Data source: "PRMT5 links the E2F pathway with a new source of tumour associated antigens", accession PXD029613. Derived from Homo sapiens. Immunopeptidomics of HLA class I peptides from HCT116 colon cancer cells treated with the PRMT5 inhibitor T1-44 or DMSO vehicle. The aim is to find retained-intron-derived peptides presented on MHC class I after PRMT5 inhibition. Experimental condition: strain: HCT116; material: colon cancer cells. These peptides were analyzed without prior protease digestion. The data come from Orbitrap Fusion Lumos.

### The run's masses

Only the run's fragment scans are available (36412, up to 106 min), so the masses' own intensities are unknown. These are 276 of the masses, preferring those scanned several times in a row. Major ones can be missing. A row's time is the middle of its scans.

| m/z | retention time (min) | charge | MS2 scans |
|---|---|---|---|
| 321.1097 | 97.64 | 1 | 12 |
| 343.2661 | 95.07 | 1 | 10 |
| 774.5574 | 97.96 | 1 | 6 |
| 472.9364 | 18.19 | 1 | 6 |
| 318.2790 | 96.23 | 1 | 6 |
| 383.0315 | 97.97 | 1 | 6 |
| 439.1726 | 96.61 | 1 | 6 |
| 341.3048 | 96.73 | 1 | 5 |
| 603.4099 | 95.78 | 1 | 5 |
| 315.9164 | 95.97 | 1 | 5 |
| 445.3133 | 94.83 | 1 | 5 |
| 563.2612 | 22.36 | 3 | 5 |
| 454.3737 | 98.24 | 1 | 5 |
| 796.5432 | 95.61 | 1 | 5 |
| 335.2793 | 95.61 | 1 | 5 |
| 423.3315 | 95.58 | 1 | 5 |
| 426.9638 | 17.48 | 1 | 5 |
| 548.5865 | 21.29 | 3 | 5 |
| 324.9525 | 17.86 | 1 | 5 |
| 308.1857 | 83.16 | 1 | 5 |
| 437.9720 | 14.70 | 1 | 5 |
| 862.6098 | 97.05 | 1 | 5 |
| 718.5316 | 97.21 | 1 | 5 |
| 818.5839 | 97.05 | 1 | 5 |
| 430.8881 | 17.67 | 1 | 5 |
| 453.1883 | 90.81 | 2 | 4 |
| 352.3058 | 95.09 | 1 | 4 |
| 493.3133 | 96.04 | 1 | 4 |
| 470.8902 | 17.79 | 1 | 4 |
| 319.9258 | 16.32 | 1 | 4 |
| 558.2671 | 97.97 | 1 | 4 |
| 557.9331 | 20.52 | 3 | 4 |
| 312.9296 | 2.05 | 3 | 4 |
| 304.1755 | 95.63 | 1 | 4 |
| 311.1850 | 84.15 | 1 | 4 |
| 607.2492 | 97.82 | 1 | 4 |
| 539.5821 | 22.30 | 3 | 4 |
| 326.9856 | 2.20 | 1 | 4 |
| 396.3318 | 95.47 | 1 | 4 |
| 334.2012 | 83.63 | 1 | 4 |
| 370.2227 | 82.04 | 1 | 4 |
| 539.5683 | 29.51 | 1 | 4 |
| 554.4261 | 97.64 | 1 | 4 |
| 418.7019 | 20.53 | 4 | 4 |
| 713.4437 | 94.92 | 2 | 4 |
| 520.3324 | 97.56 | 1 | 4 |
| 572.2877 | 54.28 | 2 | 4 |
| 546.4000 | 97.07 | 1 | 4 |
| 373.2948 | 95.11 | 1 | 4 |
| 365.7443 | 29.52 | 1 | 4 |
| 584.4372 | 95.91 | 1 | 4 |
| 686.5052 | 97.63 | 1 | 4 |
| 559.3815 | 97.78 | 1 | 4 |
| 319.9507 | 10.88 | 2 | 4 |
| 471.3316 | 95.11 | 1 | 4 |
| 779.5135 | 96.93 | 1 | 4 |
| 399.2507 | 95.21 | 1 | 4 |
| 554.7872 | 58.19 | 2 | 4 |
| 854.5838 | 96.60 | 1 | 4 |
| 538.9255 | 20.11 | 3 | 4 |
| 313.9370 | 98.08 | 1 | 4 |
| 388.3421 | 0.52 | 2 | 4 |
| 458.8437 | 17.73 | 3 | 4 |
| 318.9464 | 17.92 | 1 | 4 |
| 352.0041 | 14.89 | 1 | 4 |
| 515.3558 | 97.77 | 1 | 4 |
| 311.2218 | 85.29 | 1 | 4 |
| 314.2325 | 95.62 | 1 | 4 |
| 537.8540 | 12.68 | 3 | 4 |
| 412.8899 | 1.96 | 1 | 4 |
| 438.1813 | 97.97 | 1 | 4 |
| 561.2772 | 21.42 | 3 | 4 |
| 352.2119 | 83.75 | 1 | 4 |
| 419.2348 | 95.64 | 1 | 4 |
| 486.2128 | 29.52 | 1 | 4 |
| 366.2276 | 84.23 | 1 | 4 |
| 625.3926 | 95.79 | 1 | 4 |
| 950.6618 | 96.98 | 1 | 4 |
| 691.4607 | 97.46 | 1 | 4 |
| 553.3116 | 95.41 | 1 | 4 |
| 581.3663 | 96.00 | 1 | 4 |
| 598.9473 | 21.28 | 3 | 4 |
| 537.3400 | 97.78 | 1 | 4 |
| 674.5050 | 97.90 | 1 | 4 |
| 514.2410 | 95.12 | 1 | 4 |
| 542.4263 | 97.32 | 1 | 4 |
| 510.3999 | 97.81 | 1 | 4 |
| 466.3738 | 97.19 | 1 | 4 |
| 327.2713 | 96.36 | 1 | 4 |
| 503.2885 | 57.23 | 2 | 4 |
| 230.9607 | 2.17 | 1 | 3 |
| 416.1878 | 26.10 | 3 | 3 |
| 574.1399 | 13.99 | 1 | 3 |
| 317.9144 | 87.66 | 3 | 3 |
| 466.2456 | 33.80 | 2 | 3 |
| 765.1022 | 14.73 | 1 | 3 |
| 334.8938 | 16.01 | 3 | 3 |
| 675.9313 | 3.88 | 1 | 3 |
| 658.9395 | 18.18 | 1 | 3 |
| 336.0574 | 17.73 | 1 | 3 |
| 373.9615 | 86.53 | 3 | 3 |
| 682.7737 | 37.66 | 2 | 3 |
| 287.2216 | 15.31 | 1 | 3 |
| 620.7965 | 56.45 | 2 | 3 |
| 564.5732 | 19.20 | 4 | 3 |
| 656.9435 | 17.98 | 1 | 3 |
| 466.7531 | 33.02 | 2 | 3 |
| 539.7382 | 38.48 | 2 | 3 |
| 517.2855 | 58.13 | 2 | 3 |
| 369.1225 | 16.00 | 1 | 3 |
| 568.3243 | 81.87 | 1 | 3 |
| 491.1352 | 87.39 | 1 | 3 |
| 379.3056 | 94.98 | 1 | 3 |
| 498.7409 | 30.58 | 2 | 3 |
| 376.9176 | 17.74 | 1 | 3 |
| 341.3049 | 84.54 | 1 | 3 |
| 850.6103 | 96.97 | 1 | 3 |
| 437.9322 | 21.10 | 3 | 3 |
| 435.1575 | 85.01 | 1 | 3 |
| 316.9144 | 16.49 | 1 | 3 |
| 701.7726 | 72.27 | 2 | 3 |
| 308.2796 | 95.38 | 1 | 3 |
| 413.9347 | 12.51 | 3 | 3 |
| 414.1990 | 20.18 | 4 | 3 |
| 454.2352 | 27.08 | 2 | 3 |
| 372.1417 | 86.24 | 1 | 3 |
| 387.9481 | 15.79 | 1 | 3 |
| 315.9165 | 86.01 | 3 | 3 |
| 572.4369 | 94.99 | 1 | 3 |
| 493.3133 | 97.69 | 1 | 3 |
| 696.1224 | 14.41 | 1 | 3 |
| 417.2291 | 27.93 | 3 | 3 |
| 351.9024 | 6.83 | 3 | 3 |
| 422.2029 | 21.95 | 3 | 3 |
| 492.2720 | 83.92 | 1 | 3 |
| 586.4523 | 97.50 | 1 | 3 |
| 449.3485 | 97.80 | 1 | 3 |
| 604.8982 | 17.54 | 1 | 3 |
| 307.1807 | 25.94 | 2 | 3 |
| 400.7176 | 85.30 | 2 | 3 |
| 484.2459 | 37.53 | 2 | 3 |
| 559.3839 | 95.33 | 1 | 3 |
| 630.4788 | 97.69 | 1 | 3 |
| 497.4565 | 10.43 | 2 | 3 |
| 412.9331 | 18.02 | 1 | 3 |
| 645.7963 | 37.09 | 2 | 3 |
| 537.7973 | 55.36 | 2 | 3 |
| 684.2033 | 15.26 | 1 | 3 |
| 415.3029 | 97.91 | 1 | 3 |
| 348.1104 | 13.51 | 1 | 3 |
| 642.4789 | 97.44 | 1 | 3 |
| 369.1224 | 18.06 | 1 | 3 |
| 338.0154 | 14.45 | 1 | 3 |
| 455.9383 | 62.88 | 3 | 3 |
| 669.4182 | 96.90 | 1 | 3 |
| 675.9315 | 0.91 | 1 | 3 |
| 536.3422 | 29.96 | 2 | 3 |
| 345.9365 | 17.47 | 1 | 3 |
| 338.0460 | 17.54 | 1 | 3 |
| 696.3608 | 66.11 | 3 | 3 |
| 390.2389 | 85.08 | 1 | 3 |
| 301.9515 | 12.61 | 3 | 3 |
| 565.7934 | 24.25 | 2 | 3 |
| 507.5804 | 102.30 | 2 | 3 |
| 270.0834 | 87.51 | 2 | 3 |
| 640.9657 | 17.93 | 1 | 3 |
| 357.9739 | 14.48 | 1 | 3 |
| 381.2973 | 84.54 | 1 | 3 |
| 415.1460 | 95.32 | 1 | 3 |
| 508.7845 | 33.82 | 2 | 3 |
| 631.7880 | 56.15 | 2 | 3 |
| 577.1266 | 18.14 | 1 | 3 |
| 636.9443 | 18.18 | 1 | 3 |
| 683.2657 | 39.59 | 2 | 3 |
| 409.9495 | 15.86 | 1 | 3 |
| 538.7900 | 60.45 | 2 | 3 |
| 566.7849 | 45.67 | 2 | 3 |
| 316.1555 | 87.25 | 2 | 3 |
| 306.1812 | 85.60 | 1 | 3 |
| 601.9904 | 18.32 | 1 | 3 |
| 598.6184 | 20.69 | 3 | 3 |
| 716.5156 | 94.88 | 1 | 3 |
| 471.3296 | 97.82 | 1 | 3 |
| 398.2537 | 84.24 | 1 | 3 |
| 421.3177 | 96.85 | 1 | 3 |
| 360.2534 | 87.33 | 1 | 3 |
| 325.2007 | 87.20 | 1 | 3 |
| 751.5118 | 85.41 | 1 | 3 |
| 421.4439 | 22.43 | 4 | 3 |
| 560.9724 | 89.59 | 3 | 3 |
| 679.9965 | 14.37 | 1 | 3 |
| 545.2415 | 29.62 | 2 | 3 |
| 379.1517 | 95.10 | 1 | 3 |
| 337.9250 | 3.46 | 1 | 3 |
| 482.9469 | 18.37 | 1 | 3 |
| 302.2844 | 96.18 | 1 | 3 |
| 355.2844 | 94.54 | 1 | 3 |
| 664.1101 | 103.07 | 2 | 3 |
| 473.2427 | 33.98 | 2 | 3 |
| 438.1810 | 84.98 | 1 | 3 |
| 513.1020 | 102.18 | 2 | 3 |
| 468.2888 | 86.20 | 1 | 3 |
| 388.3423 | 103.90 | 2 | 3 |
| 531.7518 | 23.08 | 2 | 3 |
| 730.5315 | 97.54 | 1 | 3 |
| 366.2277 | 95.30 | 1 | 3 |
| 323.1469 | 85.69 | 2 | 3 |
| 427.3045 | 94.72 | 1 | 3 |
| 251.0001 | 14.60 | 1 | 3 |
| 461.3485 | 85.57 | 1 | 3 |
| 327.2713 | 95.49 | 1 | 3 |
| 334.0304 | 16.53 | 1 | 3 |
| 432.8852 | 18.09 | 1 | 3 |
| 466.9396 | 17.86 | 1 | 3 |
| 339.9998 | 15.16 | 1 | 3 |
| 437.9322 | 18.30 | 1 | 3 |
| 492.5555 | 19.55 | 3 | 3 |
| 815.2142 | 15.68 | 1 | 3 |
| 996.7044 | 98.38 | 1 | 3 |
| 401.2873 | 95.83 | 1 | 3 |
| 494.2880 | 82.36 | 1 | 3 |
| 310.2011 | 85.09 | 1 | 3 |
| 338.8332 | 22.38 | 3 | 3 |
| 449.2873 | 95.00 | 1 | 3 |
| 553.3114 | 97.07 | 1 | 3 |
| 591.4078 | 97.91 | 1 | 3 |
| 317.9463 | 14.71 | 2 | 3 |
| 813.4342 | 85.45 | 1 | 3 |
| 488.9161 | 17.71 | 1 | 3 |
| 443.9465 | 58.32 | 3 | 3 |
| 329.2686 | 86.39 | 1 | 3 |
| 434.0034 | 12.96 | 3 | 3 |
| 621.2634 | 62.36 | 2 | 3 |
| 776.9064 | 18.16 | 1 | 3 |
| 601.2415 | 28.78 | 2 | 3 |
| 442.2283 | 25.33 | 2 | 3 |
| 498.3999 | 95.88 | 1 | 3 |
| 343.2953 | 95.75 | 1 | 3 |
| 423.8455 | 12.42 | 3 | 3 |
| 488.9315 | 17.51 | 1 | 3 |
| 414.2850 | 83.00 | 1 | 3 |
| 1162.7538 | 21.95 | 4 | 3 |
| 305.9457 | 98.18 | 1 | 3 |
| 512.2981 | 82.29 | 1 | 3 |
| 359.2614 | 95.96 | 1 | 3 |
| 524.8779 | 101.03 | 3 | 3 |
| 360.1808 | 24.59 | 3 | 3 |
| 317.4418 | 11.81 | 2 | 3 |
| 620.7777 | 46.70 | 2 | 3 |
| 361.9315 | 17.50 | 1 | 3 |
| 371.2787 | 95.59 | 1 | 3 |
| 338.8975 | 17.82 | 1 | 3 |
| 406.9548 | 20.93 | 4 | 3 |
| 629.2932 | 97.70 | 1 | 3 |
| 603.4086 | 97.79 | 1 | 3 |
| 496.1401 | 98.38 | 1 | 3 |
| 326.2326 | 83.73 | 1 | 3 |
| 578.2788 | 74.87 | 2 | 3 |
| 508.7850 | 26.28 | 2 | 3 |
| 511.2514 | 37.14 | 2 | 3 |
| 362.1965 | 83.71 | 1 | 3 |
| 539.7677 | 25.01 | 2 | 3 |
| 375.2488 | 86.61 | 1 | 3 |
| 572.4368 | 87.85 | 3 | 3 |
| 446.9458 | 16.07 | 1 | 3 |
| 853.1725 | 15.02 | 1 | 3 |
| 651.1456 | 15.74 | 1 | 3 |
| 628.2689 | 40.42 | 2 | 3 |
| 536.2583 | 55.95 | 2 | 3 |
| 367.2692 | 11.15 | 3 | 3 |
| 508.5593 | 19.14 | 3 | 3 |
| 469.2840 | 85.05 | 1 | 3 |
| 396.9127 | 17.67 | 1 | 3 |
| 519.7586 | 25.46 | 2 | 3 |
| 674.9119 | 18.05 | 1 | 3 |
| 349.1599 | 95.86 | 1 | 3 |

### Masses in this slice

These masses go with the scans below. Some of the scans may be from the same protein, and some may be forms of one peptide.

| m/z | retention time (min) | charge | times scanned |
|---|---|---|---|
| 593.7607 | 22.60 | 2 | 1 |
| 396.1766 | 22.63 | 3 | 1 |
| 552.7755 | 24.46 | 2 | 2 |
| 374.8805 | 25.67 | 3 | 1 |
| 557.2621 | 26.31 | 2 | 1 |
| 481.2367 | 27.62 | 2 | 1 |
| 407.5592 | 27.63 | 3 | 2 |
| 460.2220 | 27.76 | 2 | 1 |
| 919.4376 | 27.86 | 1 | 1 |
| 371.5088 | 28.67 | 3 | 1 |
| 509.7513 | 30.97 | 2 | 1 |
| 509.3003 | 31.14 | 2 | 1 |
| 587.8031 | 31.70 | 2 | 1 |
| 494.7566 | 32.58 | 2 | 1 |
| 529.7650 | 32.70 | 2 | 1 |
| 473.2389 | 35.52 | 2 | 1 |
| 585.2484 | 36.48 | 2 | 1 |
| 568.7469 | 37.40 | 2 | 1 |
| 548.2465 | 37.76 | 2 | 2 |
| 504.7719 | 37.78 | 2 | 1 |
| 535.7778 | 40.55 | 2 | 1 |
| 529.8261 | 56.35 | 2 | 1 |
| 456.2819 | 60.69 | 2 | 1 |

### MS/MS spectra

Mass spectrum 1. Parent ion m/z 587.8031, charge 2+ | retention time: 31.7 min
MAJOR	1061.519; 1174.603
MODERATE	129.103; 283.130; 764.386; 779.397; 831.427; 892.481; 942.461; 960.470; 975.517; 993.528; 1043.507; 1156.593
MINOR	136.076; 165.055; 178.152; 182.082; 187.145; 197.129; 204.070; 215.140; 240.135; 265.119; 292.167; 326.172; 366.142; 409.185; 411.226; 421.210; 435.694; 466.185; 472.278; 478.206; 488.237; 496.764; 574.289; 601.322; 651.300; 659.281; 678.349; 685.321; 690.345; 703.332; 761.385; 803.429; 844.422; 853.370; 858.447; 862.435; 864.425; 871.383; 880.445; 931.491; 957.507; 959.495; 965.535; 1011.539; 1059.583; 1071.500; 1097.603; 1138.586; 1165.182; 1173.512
What each peak is:
- p, 1174.603
- y_8, 1061.519
- b_8, 993.528
- y_7, 960.470
- b_7, 892.481
- y_2, 283.130
- y_6, 831.427
- y_8-H2O, 1043.507
- y_7-H2O, 942.461
- b_6, 764.386
- b_8-H2O, 975.517
- y_1, 182.082
- a_2, 187.145
- b_5, 601.322
- b_2, 215.140
- y_2-H2O, 265.119
- y_5, 703.332
- y_4, 574.289
- y_3, 411.226
- immonium Y, 136.076
- b_3-H2O, 326.172
- a_8, 965.535
- b_2-H2O, 197.129
- b_4, 472.278
- int(KEY), 421.210
- int(YK), 292.167
- y_5-H2O, 685.321
- int(TEKE), 488.237
Proposed sequence: ITEKEYKTY 0.99

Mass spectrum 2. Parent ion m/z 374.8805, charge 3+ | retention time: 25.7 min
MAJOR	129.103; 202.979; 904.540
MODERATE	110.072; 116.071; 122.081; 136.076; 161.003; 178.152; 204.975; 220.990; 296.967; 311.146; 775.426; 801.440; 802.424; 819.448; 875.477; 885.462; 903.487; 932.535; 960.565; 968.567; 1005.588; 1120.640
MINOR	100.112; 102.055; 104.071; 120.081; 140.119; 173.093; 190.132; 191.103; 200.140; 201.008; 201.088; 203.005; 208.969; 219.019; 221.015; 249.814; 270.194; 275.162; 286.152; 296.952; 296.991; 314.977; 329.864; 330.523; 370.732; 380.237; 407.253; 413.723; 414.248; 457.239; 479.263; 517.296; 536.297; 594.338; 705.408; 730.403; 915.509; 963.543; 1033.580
What each peak is:
- a_7, 904.540
- a_8, 1005.588
- b_6, 819.448
- b_7, 932.535
- b_6-H2O, 801.440
- b_6-NH3, 802.424
- immonium Y, 136.076
- b_8, 1033.580
- b_3, 414.248
- immonium E, 102.055
- b_5, 705.408
- b_7-NH3, 915.509
- b_2, 286.152
- y_2, 191.103
- y_2-H2O, 173.093
- b_8(2+), 517.296
Proposed sequence: REKYKNITA 0.99

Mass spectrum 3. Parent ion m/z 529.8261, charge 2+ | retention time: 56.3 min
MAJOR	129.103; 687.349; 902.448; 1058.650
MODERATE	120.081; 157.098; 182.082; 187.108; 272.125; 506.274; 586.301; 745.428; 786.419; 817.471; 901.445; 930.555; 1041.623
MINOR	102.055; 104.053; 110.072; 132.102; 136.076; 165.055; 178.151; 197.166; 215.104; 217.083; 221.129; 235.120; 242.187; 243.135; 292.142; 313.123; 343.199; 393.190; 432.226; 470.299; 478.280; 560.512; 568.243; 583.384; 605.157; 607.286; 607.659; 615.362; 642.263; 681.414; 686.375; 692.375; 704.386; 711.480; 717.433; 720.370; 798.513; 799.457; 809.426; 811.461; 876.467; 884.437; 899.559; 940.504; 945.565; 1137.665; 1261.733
What each peak is:
- p, 1058.650
- y_7, 817.471
- y_8, 930.555
- b_4, 470.299
- y_2-H2O, 243.135
- b_6, 711.480
- y_1, 132.102
- y_7-H2O, 799.457
- y_6, 704.386
- y_6-H2O, 686.375
- b_2, 242.187
- immonium E, 102.055
- b_7, 798.513
Proposed sequence: KLLDKISEL 0.98

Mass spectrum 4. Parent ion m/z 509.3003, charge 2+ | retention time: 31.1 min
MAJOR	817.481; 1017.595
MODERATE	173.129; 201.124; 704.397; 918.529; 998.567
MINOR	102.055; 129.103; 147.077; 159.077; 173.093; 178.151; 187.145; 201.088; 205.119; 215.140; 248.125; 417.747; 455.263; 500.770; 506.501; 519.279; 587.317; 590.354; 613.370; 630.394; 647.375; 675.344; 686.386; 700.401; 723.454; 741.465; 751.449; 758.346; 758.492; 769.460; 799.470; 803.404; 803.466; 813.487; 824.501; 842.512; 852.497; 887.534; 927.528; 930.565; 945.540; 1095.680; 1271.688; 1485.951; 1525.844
What each peak is:
- p, 1017.595
- y_8, 817.481
- y_7, 704.397
- a_2, 173.129
- b_2, 201.124
- y_9, 930.565
- y_5, 519.279
- b_8, 813.487
- y_7-H2O, 686.386
- y_2, 205.119
- y_8-H2O, 799.470
- y_6, 647.375
- immonium E, 102.055
Proposed sequence: SIIGKKGESV 0.99

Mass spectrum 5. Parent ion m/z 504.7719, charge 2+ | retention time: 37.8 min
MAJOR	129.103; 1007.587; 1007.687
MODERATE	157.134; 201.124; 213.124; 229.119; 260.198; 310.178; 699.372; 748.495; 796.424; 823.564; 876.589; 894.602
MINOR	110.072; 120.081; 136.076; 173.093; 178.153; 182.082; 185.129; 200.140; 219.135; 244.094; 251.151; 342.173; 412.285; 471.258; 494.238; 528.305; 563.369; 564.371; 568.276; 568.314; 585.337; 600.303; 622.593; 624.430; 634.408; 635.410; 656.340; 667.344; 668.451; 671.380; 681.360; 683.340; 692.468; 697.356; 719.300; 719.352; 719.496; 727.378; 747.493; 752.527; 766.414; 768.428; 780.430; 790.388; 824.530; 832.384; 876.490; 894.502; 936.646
What each peak is:
- y_3, 310.178
- b_7, 796.424
- y_2, 213.124
- b_6, 699.372
- a_2, 201.124
- b_2, 229.119
- b_6-H2O, 681.360
- a_7, 768.428
- y_7, 780.430
- a_6, 671.380
- b_5-H2O, 568.276
Proposed sequence: VENDKLPPP 0.90

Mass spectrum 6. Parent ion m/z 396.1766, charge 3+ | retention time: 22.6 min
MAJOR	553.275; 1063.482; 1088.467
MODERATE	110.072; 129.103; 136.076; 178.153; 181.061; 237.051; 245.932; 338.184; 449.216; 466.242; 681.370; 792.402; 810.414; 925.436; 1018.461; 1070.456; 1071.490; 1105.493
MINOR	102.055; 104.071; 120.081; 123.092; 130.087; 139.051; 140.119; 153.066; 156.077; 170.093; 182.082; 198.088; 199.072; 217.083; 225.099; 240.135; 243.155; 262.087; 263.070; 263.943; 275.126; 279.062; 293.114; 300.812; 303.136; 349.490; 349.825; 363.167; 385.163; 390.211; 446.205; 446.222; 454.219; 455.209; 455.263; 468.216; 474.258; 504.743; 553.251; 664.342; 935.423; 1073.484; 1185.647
What each peak is:
- y_4, 553.275
- y_6-H2O, 792.402
- y_7, 925.436
- y_6, 810.414
- y_5, 681.370
- y_3, 466.242
- immonium Y, 136.076
- y_2, 338.184
- y_3-NH3, 449.216
- b_2-CH4SO, 198.088
- y_1, 182.082
- y_5-NH3, 664.342
- b_2, 262.087
- y_7-H2O(2+), 454.219
- immonium E, 102.055
Proposed sequence: NM[+15.9949]DEKSQRY 0.99

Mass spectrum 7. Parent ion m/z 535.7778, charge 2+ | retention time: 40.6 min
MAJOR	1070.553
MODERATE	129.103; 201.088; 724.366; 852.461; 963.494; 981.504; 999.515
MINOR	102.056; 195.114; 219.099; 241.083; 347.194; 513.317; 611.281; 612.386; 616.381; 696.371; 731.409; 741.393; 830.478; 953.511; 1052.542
What each peak is:
- p, 1070.553
- b_8, 981.504
- b_7, 852.461
- b_6, 724.366
- y_2-H2O, 201.088
- b_8-H2O, 963.494
- b_5, 611.281
- a_6, 696.371
- a_8, 953.511
- y_6, 731.409
- y_7, 830.478
- y_5, 616.381
- y_3, 347.194
- int(DRIK), 513.317
- y_2, 219.099
- b_2, 241.083
- immonium E, 102.056
Proposed sequence: [-17.0265]-QEVDRIKEA 0.99

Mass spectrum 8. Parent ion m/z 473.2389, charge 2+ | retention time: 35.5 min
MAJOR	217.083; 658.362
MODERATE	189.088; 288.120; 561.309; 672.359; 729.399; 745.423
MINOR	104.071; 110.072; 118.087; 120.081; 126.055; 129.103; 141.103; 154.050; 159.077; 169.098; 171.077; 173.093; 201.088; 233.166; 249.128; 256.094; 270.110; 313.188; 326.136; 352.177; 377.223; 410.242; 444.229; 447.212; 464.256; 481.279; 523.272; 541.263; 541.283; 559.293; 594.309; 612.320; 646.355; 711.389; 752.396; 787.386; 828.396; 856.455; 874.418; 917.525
What each peak is:
- y_6, 658.362
- b_2, 217.083
- y_5, 561.309
- y_7, 729.399
- a_2, 189.088
- b_3, 288.120
- int(PPSK), 410.242
- int(AP-CO), 141.103
- int(EA-CO), 173.093
- int(EA), 201.088
- int(PSK), 313.188
- int(AP), 169.098
- int(PSKM), 444.229
- b_8, 828.396
- int(PPSKM), 541.283
- y_3, 377.223
- y_1, 118.087
- y_7-H2O, 711.389
- y_4, 464.256
- b_3-H2O, 270.110
- y_2, 249.128
Proposed sequence: SEAPPSKMV 0.99

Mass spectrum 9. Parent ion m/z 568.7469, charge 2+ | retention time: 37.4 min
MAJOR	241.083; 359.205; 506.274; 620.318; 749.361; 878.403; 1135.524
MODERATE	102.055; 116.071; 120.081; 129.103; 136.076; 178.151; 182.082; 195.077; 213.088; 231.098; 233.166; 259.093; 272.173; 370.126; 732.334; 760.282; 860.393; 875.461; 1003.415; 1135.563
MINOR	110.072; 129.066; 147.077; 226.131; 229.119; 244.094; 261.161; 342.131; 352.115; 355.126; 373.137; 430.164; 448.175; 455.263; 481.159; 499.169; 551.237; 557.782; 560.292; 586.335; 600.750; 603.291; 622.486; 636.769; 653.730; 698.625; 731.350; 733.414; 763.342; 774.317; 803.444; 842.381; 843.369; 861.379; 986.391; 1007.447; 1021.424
What each peak is:
- y_7, 878.403
- y_5, 620.318
- y_6, 749.361
- y_4, 506.274
- b_2-H2O, 241.083
- y_3, 359.205
- a_2, 231.098
- b_2, 259.093
- b_8-H2O, 1003.415
- b_3-H2O, 370.126
- a_1, 102.055
- y_1, 116.071
- y_7-H2O, 860.393
- y_2, 272.173
- immonium F, 120.081
- y_6-NH3, 732.334
- b_6-H2O, 760.282
- y_7-NH3, 861.379
- b_8, 1021.424
- y_6-H2O, 731.350
- int(EEN-H2O), 355.126
- y_5-NH3, 603.291
- y_8, 1007.447
- b_4-H2O, 499.169
- int(EEN), 373.137
- int(EN), 244.094
Proposed sequence: EEEENFSRP 0.99

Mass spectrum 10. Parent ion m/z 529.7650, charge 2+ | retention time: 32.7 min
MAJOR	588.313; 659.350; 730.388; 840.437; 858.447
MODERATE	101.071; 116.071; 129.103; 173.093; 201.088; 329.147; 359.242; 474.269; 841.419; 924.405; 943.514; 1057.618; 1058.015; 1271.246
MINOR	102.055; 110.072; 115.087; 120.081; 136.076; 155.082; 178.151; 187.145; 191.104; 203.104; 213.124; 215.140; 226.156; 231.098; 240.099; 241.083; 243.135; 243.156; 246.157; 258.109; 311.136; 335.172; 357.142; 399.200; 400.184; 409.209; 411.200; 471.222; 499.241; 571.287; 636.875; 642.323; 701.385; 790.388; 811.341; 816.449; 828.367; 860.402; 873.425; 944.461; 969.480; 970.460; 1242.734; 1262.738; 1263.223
What each peak is:
- y_7, 730.388
- y_8, 858.447
- y_6, 659.350
- y_8-H2O, 840.437
- y_5, 588.313
- y_3, 359.242
- b_2, 201.088
- a_2, 173.093
- b_3, 329.147
- y_8-NH3, 841.419
- y_4, 474.269
- immonium Q, 101.071
- b_4, 400.184
- y_2, 246.157
- immonium E, 102.055
- int(EQ-H2O), 240.099
- b_9, 969.480
- int(EQ), 258.109
- y_9-NH3, 970.460
- b_3-H2O, 311.136
- y_6-NH3, 642.323
- b_5, 471.222
- y_5-NH3, 571.287
Proposed sequence: AEQAANDLRA 0.99

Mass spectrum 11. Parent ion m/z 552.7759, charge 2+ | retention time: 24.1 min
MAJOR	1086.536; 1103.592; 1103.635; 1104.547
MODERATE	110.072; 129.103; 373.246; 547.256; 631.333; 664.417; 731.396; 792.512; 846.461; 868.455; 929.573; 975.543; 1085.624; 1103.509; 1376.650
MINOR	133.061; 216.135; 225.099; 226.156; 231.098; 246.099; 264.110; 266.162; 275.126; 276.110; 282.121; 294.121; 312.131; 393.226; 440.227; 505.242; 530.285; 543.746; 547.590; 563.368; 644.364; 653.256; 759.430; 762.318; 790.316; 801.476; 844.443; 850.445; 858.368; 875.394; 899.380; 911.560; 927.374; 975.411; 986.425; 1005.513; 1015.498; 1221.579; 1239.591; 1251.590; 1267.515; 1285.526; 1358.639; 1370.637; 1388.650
What each peak is:
- p, 1104.547
- y_7, 846.461
- immonium H, 110.072
- y_5, 631.333
- b_8, 1015.498
- y_4, 530.285
- y_6, 759.430
- y_3, 393.226
- a_2, 231.098
Proposed sequence: EESKTHFRA 0.90

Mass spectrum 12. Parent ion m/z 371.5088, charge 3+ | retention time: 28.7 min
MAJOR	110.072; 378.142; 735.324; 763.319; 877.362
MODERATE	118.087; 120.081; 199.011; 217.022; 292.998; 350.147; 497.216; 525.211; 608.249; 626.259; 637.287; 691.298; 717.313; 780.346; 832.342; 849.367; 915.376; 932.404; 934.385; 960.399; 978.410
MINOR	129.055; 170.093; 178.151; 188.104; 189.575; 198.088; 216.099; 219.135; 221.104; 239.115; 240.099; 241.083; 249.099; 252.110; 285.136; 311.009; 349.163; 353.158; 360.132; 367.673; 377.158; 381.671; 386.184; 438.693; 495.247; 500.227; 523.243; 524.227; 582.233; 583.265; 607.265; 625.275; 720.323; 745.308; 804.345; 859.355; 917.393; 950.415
What each peak is:
- b_7-NH3, 877.362
- b_6-NH3, 763.319
- b_3-NH3, 378.142
- immonium H, 110.072
- b_5-NH3, 626.259
- b_6, 780.346
- b_4-NH3, 525.211
- y_1, 118.087
- immonium F, 120.081
- b_8-NH3, 978.410
- int(TH), 239.115
- int(HN), 252.110
- b_7-H2O(2+), 438.693
- int(FTHN), 500.227
- int(THN), 353.158
- int(HFT), 386.184
- b_6-H2O(2+), 381.671
- y_2, 219.135
- int(HFTH), 523.243
- b_3-H2O, 377.158
- int(TH-H2O), 221.104
- b_2-H2O, 240.099
- int(NT), 216.099
- int(HF), 285.136
- int(NT-CO), 188.104
- b_5-H2O, 625.275
- b_2-NH3, 241.083
- b_4-H2O, 524.227
- b_3-NH3(2+), 189.575
- b_3(2+), 198.088
Proposed sequence: QEHFTHNTV 0.99

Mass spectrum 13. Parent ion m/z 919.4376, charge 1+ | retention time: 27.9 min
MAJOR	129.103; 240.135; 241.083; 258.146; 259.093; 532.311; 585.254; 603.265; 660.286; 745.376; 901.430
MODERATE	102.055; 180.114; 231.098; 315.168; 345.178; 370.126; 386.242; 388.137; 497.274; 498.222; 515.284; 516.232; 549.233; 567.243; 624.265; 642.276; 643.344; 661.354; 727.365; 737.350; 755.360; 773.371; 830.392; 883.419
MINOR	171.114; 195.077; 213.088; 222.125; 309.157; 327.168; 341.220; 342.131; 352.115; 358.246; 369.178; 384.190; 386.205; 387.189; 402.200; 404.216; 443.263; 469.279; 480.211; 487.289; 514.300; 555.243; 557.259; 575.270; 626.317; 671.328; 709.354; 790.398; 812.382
What each peak is:
- int(EK-H2O), 240.135
- y_6, 532.311
- a_7, 745.376
- b_5-H2O, 585.254
- b_5, 603.265
- p-H2O, 901.430
- b_6, 660.286
- b_2, 259.093
- int(EK), 258.146
- b_7, 773.371
- b_6-H2O, 642.276
- y_7, 661.354
- b_3, 388.137
- int(KSGL), 386.242
- b_7-H2O, 755.360
- a_2, 231.098
- b_4-H2O, 498.222
- b_4, 516.232
- y_6-NH3, 515.284
- b_8, 830.392
- a_1, 102.055
- int(EKS), 345.178
- int(SGLG), 315.168
- y_7-H2O, 643.344
- int(GL), 171.114
- b_8-H2O, 812.382
- int(EEK-H2O), 369.178
- int(EKSG), 402.200
- y_5, 404.216
- y_6-H2O, 514.300
- int(EKS-H2O), 327.168
- y_5-H2O, 386.205
- y_8, 790.398
- int(EEK), 387.189
- a_5, 575.270
Proposed sequence: EEEKSGLGA 0.80; or EEEKSGLQ 0.15
The evidence is split between these peptides.

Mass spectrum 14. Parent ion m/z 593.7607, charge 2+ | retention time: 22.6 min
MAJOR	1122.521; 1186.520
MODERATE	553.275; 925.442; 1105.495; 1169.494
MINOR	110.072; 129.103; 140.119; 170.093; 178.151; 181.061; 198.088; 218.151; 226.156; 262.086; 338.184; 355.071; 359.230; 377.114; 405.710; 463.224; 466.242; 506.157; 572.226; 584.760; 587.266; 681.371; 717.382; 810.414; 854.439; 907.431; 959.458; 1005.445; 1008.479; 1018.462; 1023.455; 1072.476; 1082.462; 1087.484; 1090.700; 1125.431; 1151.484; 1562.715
The same neutral mass as scan 6, in a different charge state and at about the same time. The peaks in common include that scan's b_2, y_2, y_3, y_4, y_5, y_6 and y_7.
What each peak is:
- p, 1186.520
- y_7, 925.442
- y_4, 553.275
- y_8, 1072.476
- y_5, 681.371
- y_6, 810.414
- y_8-CH4SO, 1008.479
- b_2, 262.086
- b_8, 1005.445
- y_3, 466.242
- b_2-CH4SO, 198.088
- b_4, 506.157
- y_7(2+), 463.224
- p-H2O(2+), 584.760
- b_3, 377.114
- y_7-H2O, 907.431
- y_2, 338.184
- y_6(2+), 405.710
Proposed sequence: NM[+15.9949]DEKSQRY 0.99

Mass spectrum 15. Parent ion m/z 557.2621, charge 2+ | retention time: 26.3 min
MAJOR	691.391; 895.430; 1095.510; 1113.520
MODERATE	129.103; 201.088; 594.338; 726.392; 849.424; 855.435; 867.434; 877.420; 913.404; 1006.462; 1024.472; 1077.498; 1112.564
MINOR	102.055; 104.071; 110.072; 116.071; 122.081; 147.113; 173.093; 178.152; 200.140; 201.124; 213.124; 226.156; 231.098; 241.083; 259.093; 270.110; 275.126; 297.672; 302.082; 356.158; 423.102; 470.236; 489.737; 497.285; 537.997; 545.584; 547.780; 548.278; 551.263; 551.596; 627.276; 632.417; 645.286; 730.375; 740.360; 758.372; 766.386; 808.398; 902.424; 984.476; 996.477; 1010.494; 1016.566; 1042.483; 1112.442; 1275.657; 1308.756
What each peak is:
- p, 1113.520
- b_7, 895.430
- b_8, 1024.472
- b_7-H2O, 877.420
- y_2-H2O, 201.088
- b_8-H2O, 1006.462
- y_7, 855.435
- a_7, 867.434
- y_6, 726.392
- immonium H, 110.072
- y_8, 984.476
- b_6, 758.372
- a_2, 231.098
- y_3, 356.158
- a_8, 996.477
- b_6-H2O, 740.360
- b_2-H2O, 241.083
- b_2, 259.093
- a_1, 102.055
- b_5, 645.286
- a_6, 730.375
- b_5-H2O, 627.276
Proposed sequence: EEETRIHEA 0.99

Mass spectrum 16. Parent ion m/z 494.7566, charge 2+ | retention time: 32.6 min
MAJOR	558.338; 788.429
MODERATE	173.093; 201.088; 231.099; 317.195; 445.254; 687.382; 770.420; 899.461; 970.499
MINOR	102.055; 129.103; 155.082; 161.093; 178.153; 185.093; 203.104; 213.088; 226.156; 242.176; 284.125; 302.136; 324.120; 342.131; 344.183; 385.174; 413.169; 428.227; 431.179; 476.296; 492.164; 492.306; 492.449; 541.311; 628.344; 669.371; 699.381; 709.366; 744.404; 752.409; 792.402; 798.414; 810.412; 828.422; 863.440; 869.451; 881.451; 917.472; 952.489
What each peak is:
- y_7, 788.429
- y_5, 558.338
- y_6, 687.382
- a_2, 173.093
- y_4, 445.254
- b_2, 201.088
- int(ET), 231.099
- b_8, 899.461
- y_3, 317.195
- y_7-H2O, 770.420
- int(ET-CO), 203.104
- b_8-H2O, 881.451
- y_8, 917.472
- b_3, 302.136
- b_7, 828.422
- b_4-H2O, 413.169
- b_7-H2O, 810.412
- b_3-H2O, 284.125
- immonium E, 102.055
- int(ET-H2O), 213.088
- y_6-H2O, 669.371
- b_4, 431.179
- y_2, 161.093
- y_4-NH3, 428.227
- int(TEL), 344.183
- y_5-NH3, 541.311
Proposed sequence: AETELQRAA 0.99

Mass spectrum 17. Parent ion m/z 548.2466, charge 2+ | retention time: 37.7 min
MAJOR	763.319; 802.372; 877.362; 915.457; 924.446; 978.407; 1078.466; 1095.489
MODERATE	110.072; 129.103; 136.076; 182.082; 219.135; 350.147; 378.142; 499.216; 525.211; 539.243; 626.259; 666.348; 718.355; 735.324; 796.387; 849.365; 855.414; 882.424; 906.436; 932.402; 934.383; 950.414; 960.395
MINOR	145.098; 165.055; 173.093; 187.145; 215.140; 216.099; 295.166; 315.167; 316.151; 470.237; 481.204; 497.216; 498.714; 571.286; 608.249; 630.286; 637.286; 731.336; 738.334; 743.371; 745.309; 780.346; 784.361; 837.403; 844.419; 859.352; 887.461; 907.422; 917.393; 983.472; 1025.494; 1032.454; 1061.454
What each peak is:
- p, 1095.489
- b_7, 877.362
- b_8, 978.407
- b_6, 763.319
- b_3, 378.142
- b_8-H2O, 960.395
- a_6, 735.324
- p-H2O(2+), 539.243
- a_7, 849.365
- b_5, 626.259
- b_4, 525.211
- a_8, 950.414
- y_7, 855.414
- y_2, 219.135
- a_3, 350.147
- immonium H, 110.072
- y_6, 718.355
- a_4, 497.216
- b_5-H2O, 608.249
- y_5, 571.286
- y_3-H2O, 315.167
- b_6-H2O, 745.309
- y_4, 470.237
- b_7-H2O, 859.352
- y_7-H2O, 837.403
- y_3-NH3, 316.151
Proposed sequence: [-17.0265]-QEHFTHNTV 0.99
Apparently also in the isolation window: ATQERTDLY (2+), giving b_2 173.093, y_1 182.082, y_2 295.166, y_6 796.387, b_7 802.372, b_8 915.457, y_7 924.446, y_8 1025.494

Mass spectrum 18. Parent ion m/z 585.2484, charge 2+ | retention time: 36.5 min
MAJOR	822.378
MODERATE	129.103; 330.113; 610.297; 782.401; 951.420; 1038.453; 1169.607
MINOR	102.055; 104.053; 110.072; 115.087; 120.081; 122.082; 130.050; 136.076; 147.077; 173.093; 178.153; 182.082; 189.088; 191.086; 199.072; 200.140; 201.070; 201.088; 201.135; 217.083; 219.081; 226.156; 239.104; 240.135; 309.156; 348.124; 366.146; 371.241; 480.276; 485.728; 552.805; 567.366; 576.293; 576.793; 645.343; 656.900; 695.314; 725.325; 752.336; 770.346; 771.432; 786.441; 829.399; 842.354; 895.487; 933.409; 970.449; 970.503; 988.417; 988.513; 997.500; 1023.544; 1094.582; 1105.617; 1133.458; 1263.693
What each peak is:
- y_8, 822.378
- y_10, 1038.453
- y_9, 951.420
- b_3-H2O, 330.113
- y_6, 610.297
- b_2-H2O, 201.070
- y_7, 725.325
- immonium E, 102.055
- y_1, 182.082
- immonium Y, 136.076
- a_2, 191.086
- b_2, 219.081
- immonium M, 104.053
- int(SE), 217.083
- y_9-H2O, 933.409
- y_2, 239.104
- int(SE-H2O), 199.072
- int(SE-CO), 189.088
- b_3, 348.124
- b_10, 988.417
Proposed sequence: MSEPDGRASGY 0.99

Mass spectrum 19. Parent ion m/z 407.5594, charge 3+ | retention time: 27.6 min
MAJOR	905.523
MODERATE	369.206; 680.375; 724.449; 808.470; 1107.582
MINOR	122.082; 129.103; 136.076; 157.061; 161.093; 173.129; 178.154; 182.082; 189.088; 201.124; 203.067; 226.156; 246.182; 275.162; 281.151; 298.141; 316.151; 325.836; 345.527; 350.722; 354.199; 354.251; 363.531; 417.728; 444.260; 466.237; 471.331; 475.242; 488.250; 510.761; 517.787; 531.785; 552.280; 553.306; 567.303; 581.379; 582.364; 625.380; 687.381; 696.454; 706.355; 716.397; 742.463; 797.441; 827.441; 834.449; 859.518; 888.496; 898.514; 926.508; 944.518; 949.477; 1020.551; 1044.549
What each peak is:
- y_7, 905.523
- y_9, 1107.582
- y_6, 808.470
- y_5, 680.375
- int(PKKRDV), 724.449
- int(PKKRD), 625.380
- int(PK), 226.156
- y_7-NH3, 888.496
- y_1, 182.082
- immonium Y, 136.076
- b_3-H2O, 298.141
- y_4, 552.280
- y_8, 1020.551
- a_2, 173.129
- b_2, 201.124
- int(SD), 203.067
- int(PKK), 354.251
- y_7-H2O(2+), 444.260
- y_2, 281.151
- b_3, 316.151
Proposed sequence: LSDPKKRDVY 0.99

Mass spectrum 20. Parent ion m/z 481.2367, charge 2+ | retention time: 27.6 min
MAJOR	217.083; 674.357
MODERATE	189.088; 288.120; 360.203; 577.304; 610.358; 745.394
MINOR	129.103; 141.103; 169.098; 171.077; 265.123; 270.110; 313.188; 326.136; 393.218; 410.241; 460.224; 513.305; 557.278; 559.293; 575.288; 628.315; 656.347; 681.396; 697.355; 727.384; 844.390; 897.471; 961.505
Against scan 8, the neutral mass is about 16.00 Da heavier. The peaks in common include that scan's b_2 and b_3. Shifted by that mass: that scan's b_8 to 844.390, y_2 to 265.123, y_3 to 393.218, y_5 to 577.304, y_6 to 674.357.
What each peak is:
- y_6, 674.357
- b_2, 217.083
- y_5, 577.304
- y_6-CH4SO, 610.358
- y_7, 745.394
- a_2, 189.088
- b_3, 288.120
- int(PPSK), 410.241
- y_7-CH4SO, 681.396
- int(AP-CO), 141.103
- int(AP), 169.098
- y_5-CH4SO, 513.305
- int(PSK), 313.188
- y_6-H2O, 656.347
- b_8, 844.390
- int(PPSKM[+15.9949]), 557.278
- y_3, 393.218
- b_3-H2O, 270.110
- y_2, 265.123
- b_7, 697.355
- int(PSKM[+15.9949]), 460.224
- y_7-H2O, 727.384
- y_5-H2O, 559.293
Proposed sequence: SEAPPSKM[+15.9949]V 0.99

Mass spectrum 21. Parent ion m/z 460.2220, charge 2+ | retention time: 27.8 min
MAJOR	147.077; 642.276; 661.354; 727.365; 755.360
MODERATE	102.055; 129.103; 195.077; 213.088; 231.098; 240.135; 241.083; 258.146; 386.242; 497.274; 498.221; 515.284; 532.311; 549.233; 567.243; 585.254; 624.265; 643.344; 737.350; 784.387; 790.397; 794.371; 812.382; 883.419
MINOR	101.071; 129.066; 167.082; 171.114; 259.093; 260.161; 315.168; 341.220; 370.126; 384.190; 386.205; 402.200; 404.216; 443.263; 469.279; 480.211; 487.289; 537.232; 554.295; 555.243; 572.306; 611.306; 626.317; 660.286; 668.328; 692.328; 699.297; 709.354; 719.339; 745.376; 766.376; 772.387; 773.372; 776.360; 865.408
What each peak is:
- y_1, 147.077
- b_6-H2O, 642.276
- y_6, 661.354
- b_7-H2O, 755.360
- y_5, 532.311
- a_2, 231.098
- b_2-H2O, 241.083
- y_6-H2O, 643.344
- int(KSGL), 386.242
- y_5-NH3(2+), 258.146
- y_7, 790.397
- b_4-H2O, 498.221
- a_1, 102.055
- y_5-NH3, 515.284
- b_5-H2O, 585.254
- b_2, 259.093
- y_4, 404.216
- y_1-H2O, 129.066
- y_2, 260.161
- a_7, 745.376
- b_7, 773.372
- immonium Q, 101.071
- int(GL), 171.114
- b_6, 660.286
- y_7-H2O, 772.387
- b_3-H2O, 370.126
- int(EKSG), 402.200
- y_4-H2O, 386.205
Proposed sequence: EEEKSGLQ 0.75; or EEEKSGLGA 0.15
The evidence is split between these peptides.

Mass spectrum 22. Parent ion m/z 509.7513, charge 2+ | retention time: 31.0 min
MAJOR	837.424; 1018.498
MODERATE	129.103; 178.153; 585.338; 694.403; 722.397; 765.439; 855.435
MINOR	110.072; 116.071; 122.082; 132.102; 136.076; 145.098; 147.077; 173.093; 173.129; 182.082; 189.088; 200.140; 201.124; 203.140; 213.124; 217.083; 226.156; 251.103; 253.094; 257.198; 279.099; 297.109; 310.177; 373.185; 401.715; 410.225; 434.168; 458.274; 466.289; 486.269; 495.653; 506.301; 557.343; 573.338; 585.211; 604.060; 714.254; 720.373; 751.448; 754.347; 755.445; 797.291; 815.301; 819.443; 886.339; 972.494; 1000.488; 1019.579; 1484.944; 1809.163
What each peak is:
- p, 1018.498
- b_7, 837.424
- b_6, 722.397
- a_6, 694.403
- b_5, 585.338
- immonium H, 110.072
- y_2, 297.109
- y_3, 434.168
- a_5, 557.343
- y_1, 182.082
- immonium Y, 136.076
- b_4, 486.269
- b_3, 373.185
- a_2, 189.088
- y_2-H2O, 279.099
- a_4, 458.274
- b_2, 217.083
- y_6(2+), 401.715
Proposed sequence: SERIVHDY 0.99

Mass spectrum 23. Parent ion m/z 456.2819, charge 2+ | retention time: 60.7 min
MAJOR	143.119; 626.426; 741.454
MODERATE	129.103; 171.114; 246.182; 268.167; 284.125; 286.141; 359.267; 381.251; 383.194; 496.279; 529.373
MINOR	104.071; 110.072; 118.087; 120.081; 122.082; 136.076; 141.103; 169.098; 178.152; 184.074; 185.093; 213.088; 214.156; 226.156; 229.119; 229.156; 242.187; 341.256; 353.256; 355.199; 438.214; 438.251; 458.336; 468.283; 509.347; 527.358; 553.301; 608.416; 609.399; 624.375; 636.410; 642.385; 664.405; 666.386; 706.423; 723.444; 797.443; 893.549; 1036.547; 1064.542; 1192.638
What each peak is:
- y_6, 626.426
- a_2, 143.119
- y_7, 741.454
- b_2, 171.114
- int(PAV), 268.167
- b_4, 383.194
- y_2, 246.182
- b_3, 286.141
- y_5, 529.373
- y_3, 359.267
- int(PAVI), 381.251
- int(DPA), 284.125
- int(IK), 242.187
- y_4, 458.336
- int(PAVIK), 509.347
- int(PA), 169.098
- b_6, 553.301
- int(DP-CO), 185.093
- int(LD), 229.119
- int(DP), 213.088
- b_7, 666.386
- a_4, 355.199
- int(PA-CO), 141.103
- y_7-H2O, 723.444
- y_1, 118.087
- y_6-NH3, 609.399
- y_3-H2O, 341.256
- y_2-NH3, 229.156
Proposed sequence: GLDPAVIKV 0.99

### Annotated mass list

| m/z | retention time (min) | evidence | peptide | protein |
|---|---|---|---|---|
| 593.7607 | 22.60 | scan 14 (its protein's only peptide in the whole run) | NM[+15.9949]DEKSQRY | KCNJ12 (or a close relative) (rests on one peptide) |
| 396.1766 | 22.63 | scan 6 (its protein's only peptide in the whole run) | NM[+15.9949]DEKSQRY | KCNJ12 (or a close relative) (rests on one peptide) |
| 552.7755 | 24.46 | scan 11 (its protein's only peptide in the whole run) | EESKTHFRA | SDF4 (rests on one peptide) |
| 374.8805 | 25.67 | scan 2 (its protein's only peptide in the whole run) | REKYKNITA | CNTLN (rests on one peptide) |
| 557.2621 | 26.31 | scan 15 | EEETRIHEA | MYH14 |
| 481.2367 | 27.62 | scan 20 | SEAPPSKM[+15.9949]V | GON4L (or a close relative) |
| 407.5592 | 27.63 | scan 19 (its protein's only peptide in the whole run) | LSDPKKRDVY | DNAJA4 (rests on one peptide) |
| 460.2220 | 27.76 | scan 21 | EEEKSGLQ (uncertain) | - |
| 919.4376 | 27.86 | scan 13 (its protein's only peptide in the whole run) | EEEKSGLGA (uncertain) | ZNG1E (or a close relative), if the peptide is right (rests on one peptide) |
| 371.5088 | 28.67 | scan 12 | QEHFTHNTV | PPP3CA |
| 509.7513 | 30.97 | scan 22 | SERIVHDY | EP300 |
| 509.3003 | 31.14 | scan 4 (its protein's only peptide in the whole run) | SIIGKKGESV | PCBP1 (or a close relative) (rests on one peptide) |
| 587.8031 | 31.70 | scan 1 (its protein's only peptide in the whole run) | ITEKEYKTY | USP39 (rests on one peptide) |
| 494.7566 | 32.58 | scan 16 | AETELQRAA | CIBAR1 |
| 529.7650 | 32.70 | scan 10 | AEQAANDLRA | MYH14 |
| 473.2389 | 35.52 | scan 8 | SEAPPSKMV | GON4L (or a close relative) |
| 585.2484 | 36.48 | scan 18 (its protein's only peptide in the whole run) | MSEPDGRASGY | EXOC6 (rests on one peptide) |
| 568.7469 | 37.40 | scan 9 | EEEENFSRP | DNAJC21 |
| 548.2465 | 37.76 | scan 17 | [-17.0265]-QEHFTHNTV | PPP3CA |
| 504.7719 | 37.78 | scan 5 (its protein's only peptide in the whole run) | VENDKLPPP | RABGEF1 (rests on one peptide) |
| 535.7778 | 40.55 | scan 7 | [-17.0265]-QEVDRIKEA | KIF5B (or a close relative) |
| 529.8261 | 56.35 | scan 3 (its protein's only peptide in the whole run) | KLLDKISEL | PPP1R9B (rests on one peptide) |
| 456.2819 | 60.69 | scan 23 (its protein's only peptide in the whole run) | GLDPAVIKV | HSPA12A (rests on one peptide) |

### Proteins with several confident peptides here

- Scans 10 and 15: 2 peptides of Myosin-14 (MYH14, Q7Z406). These scans cover residues 1201-1209 and 1554-1563 of its 1995 residues.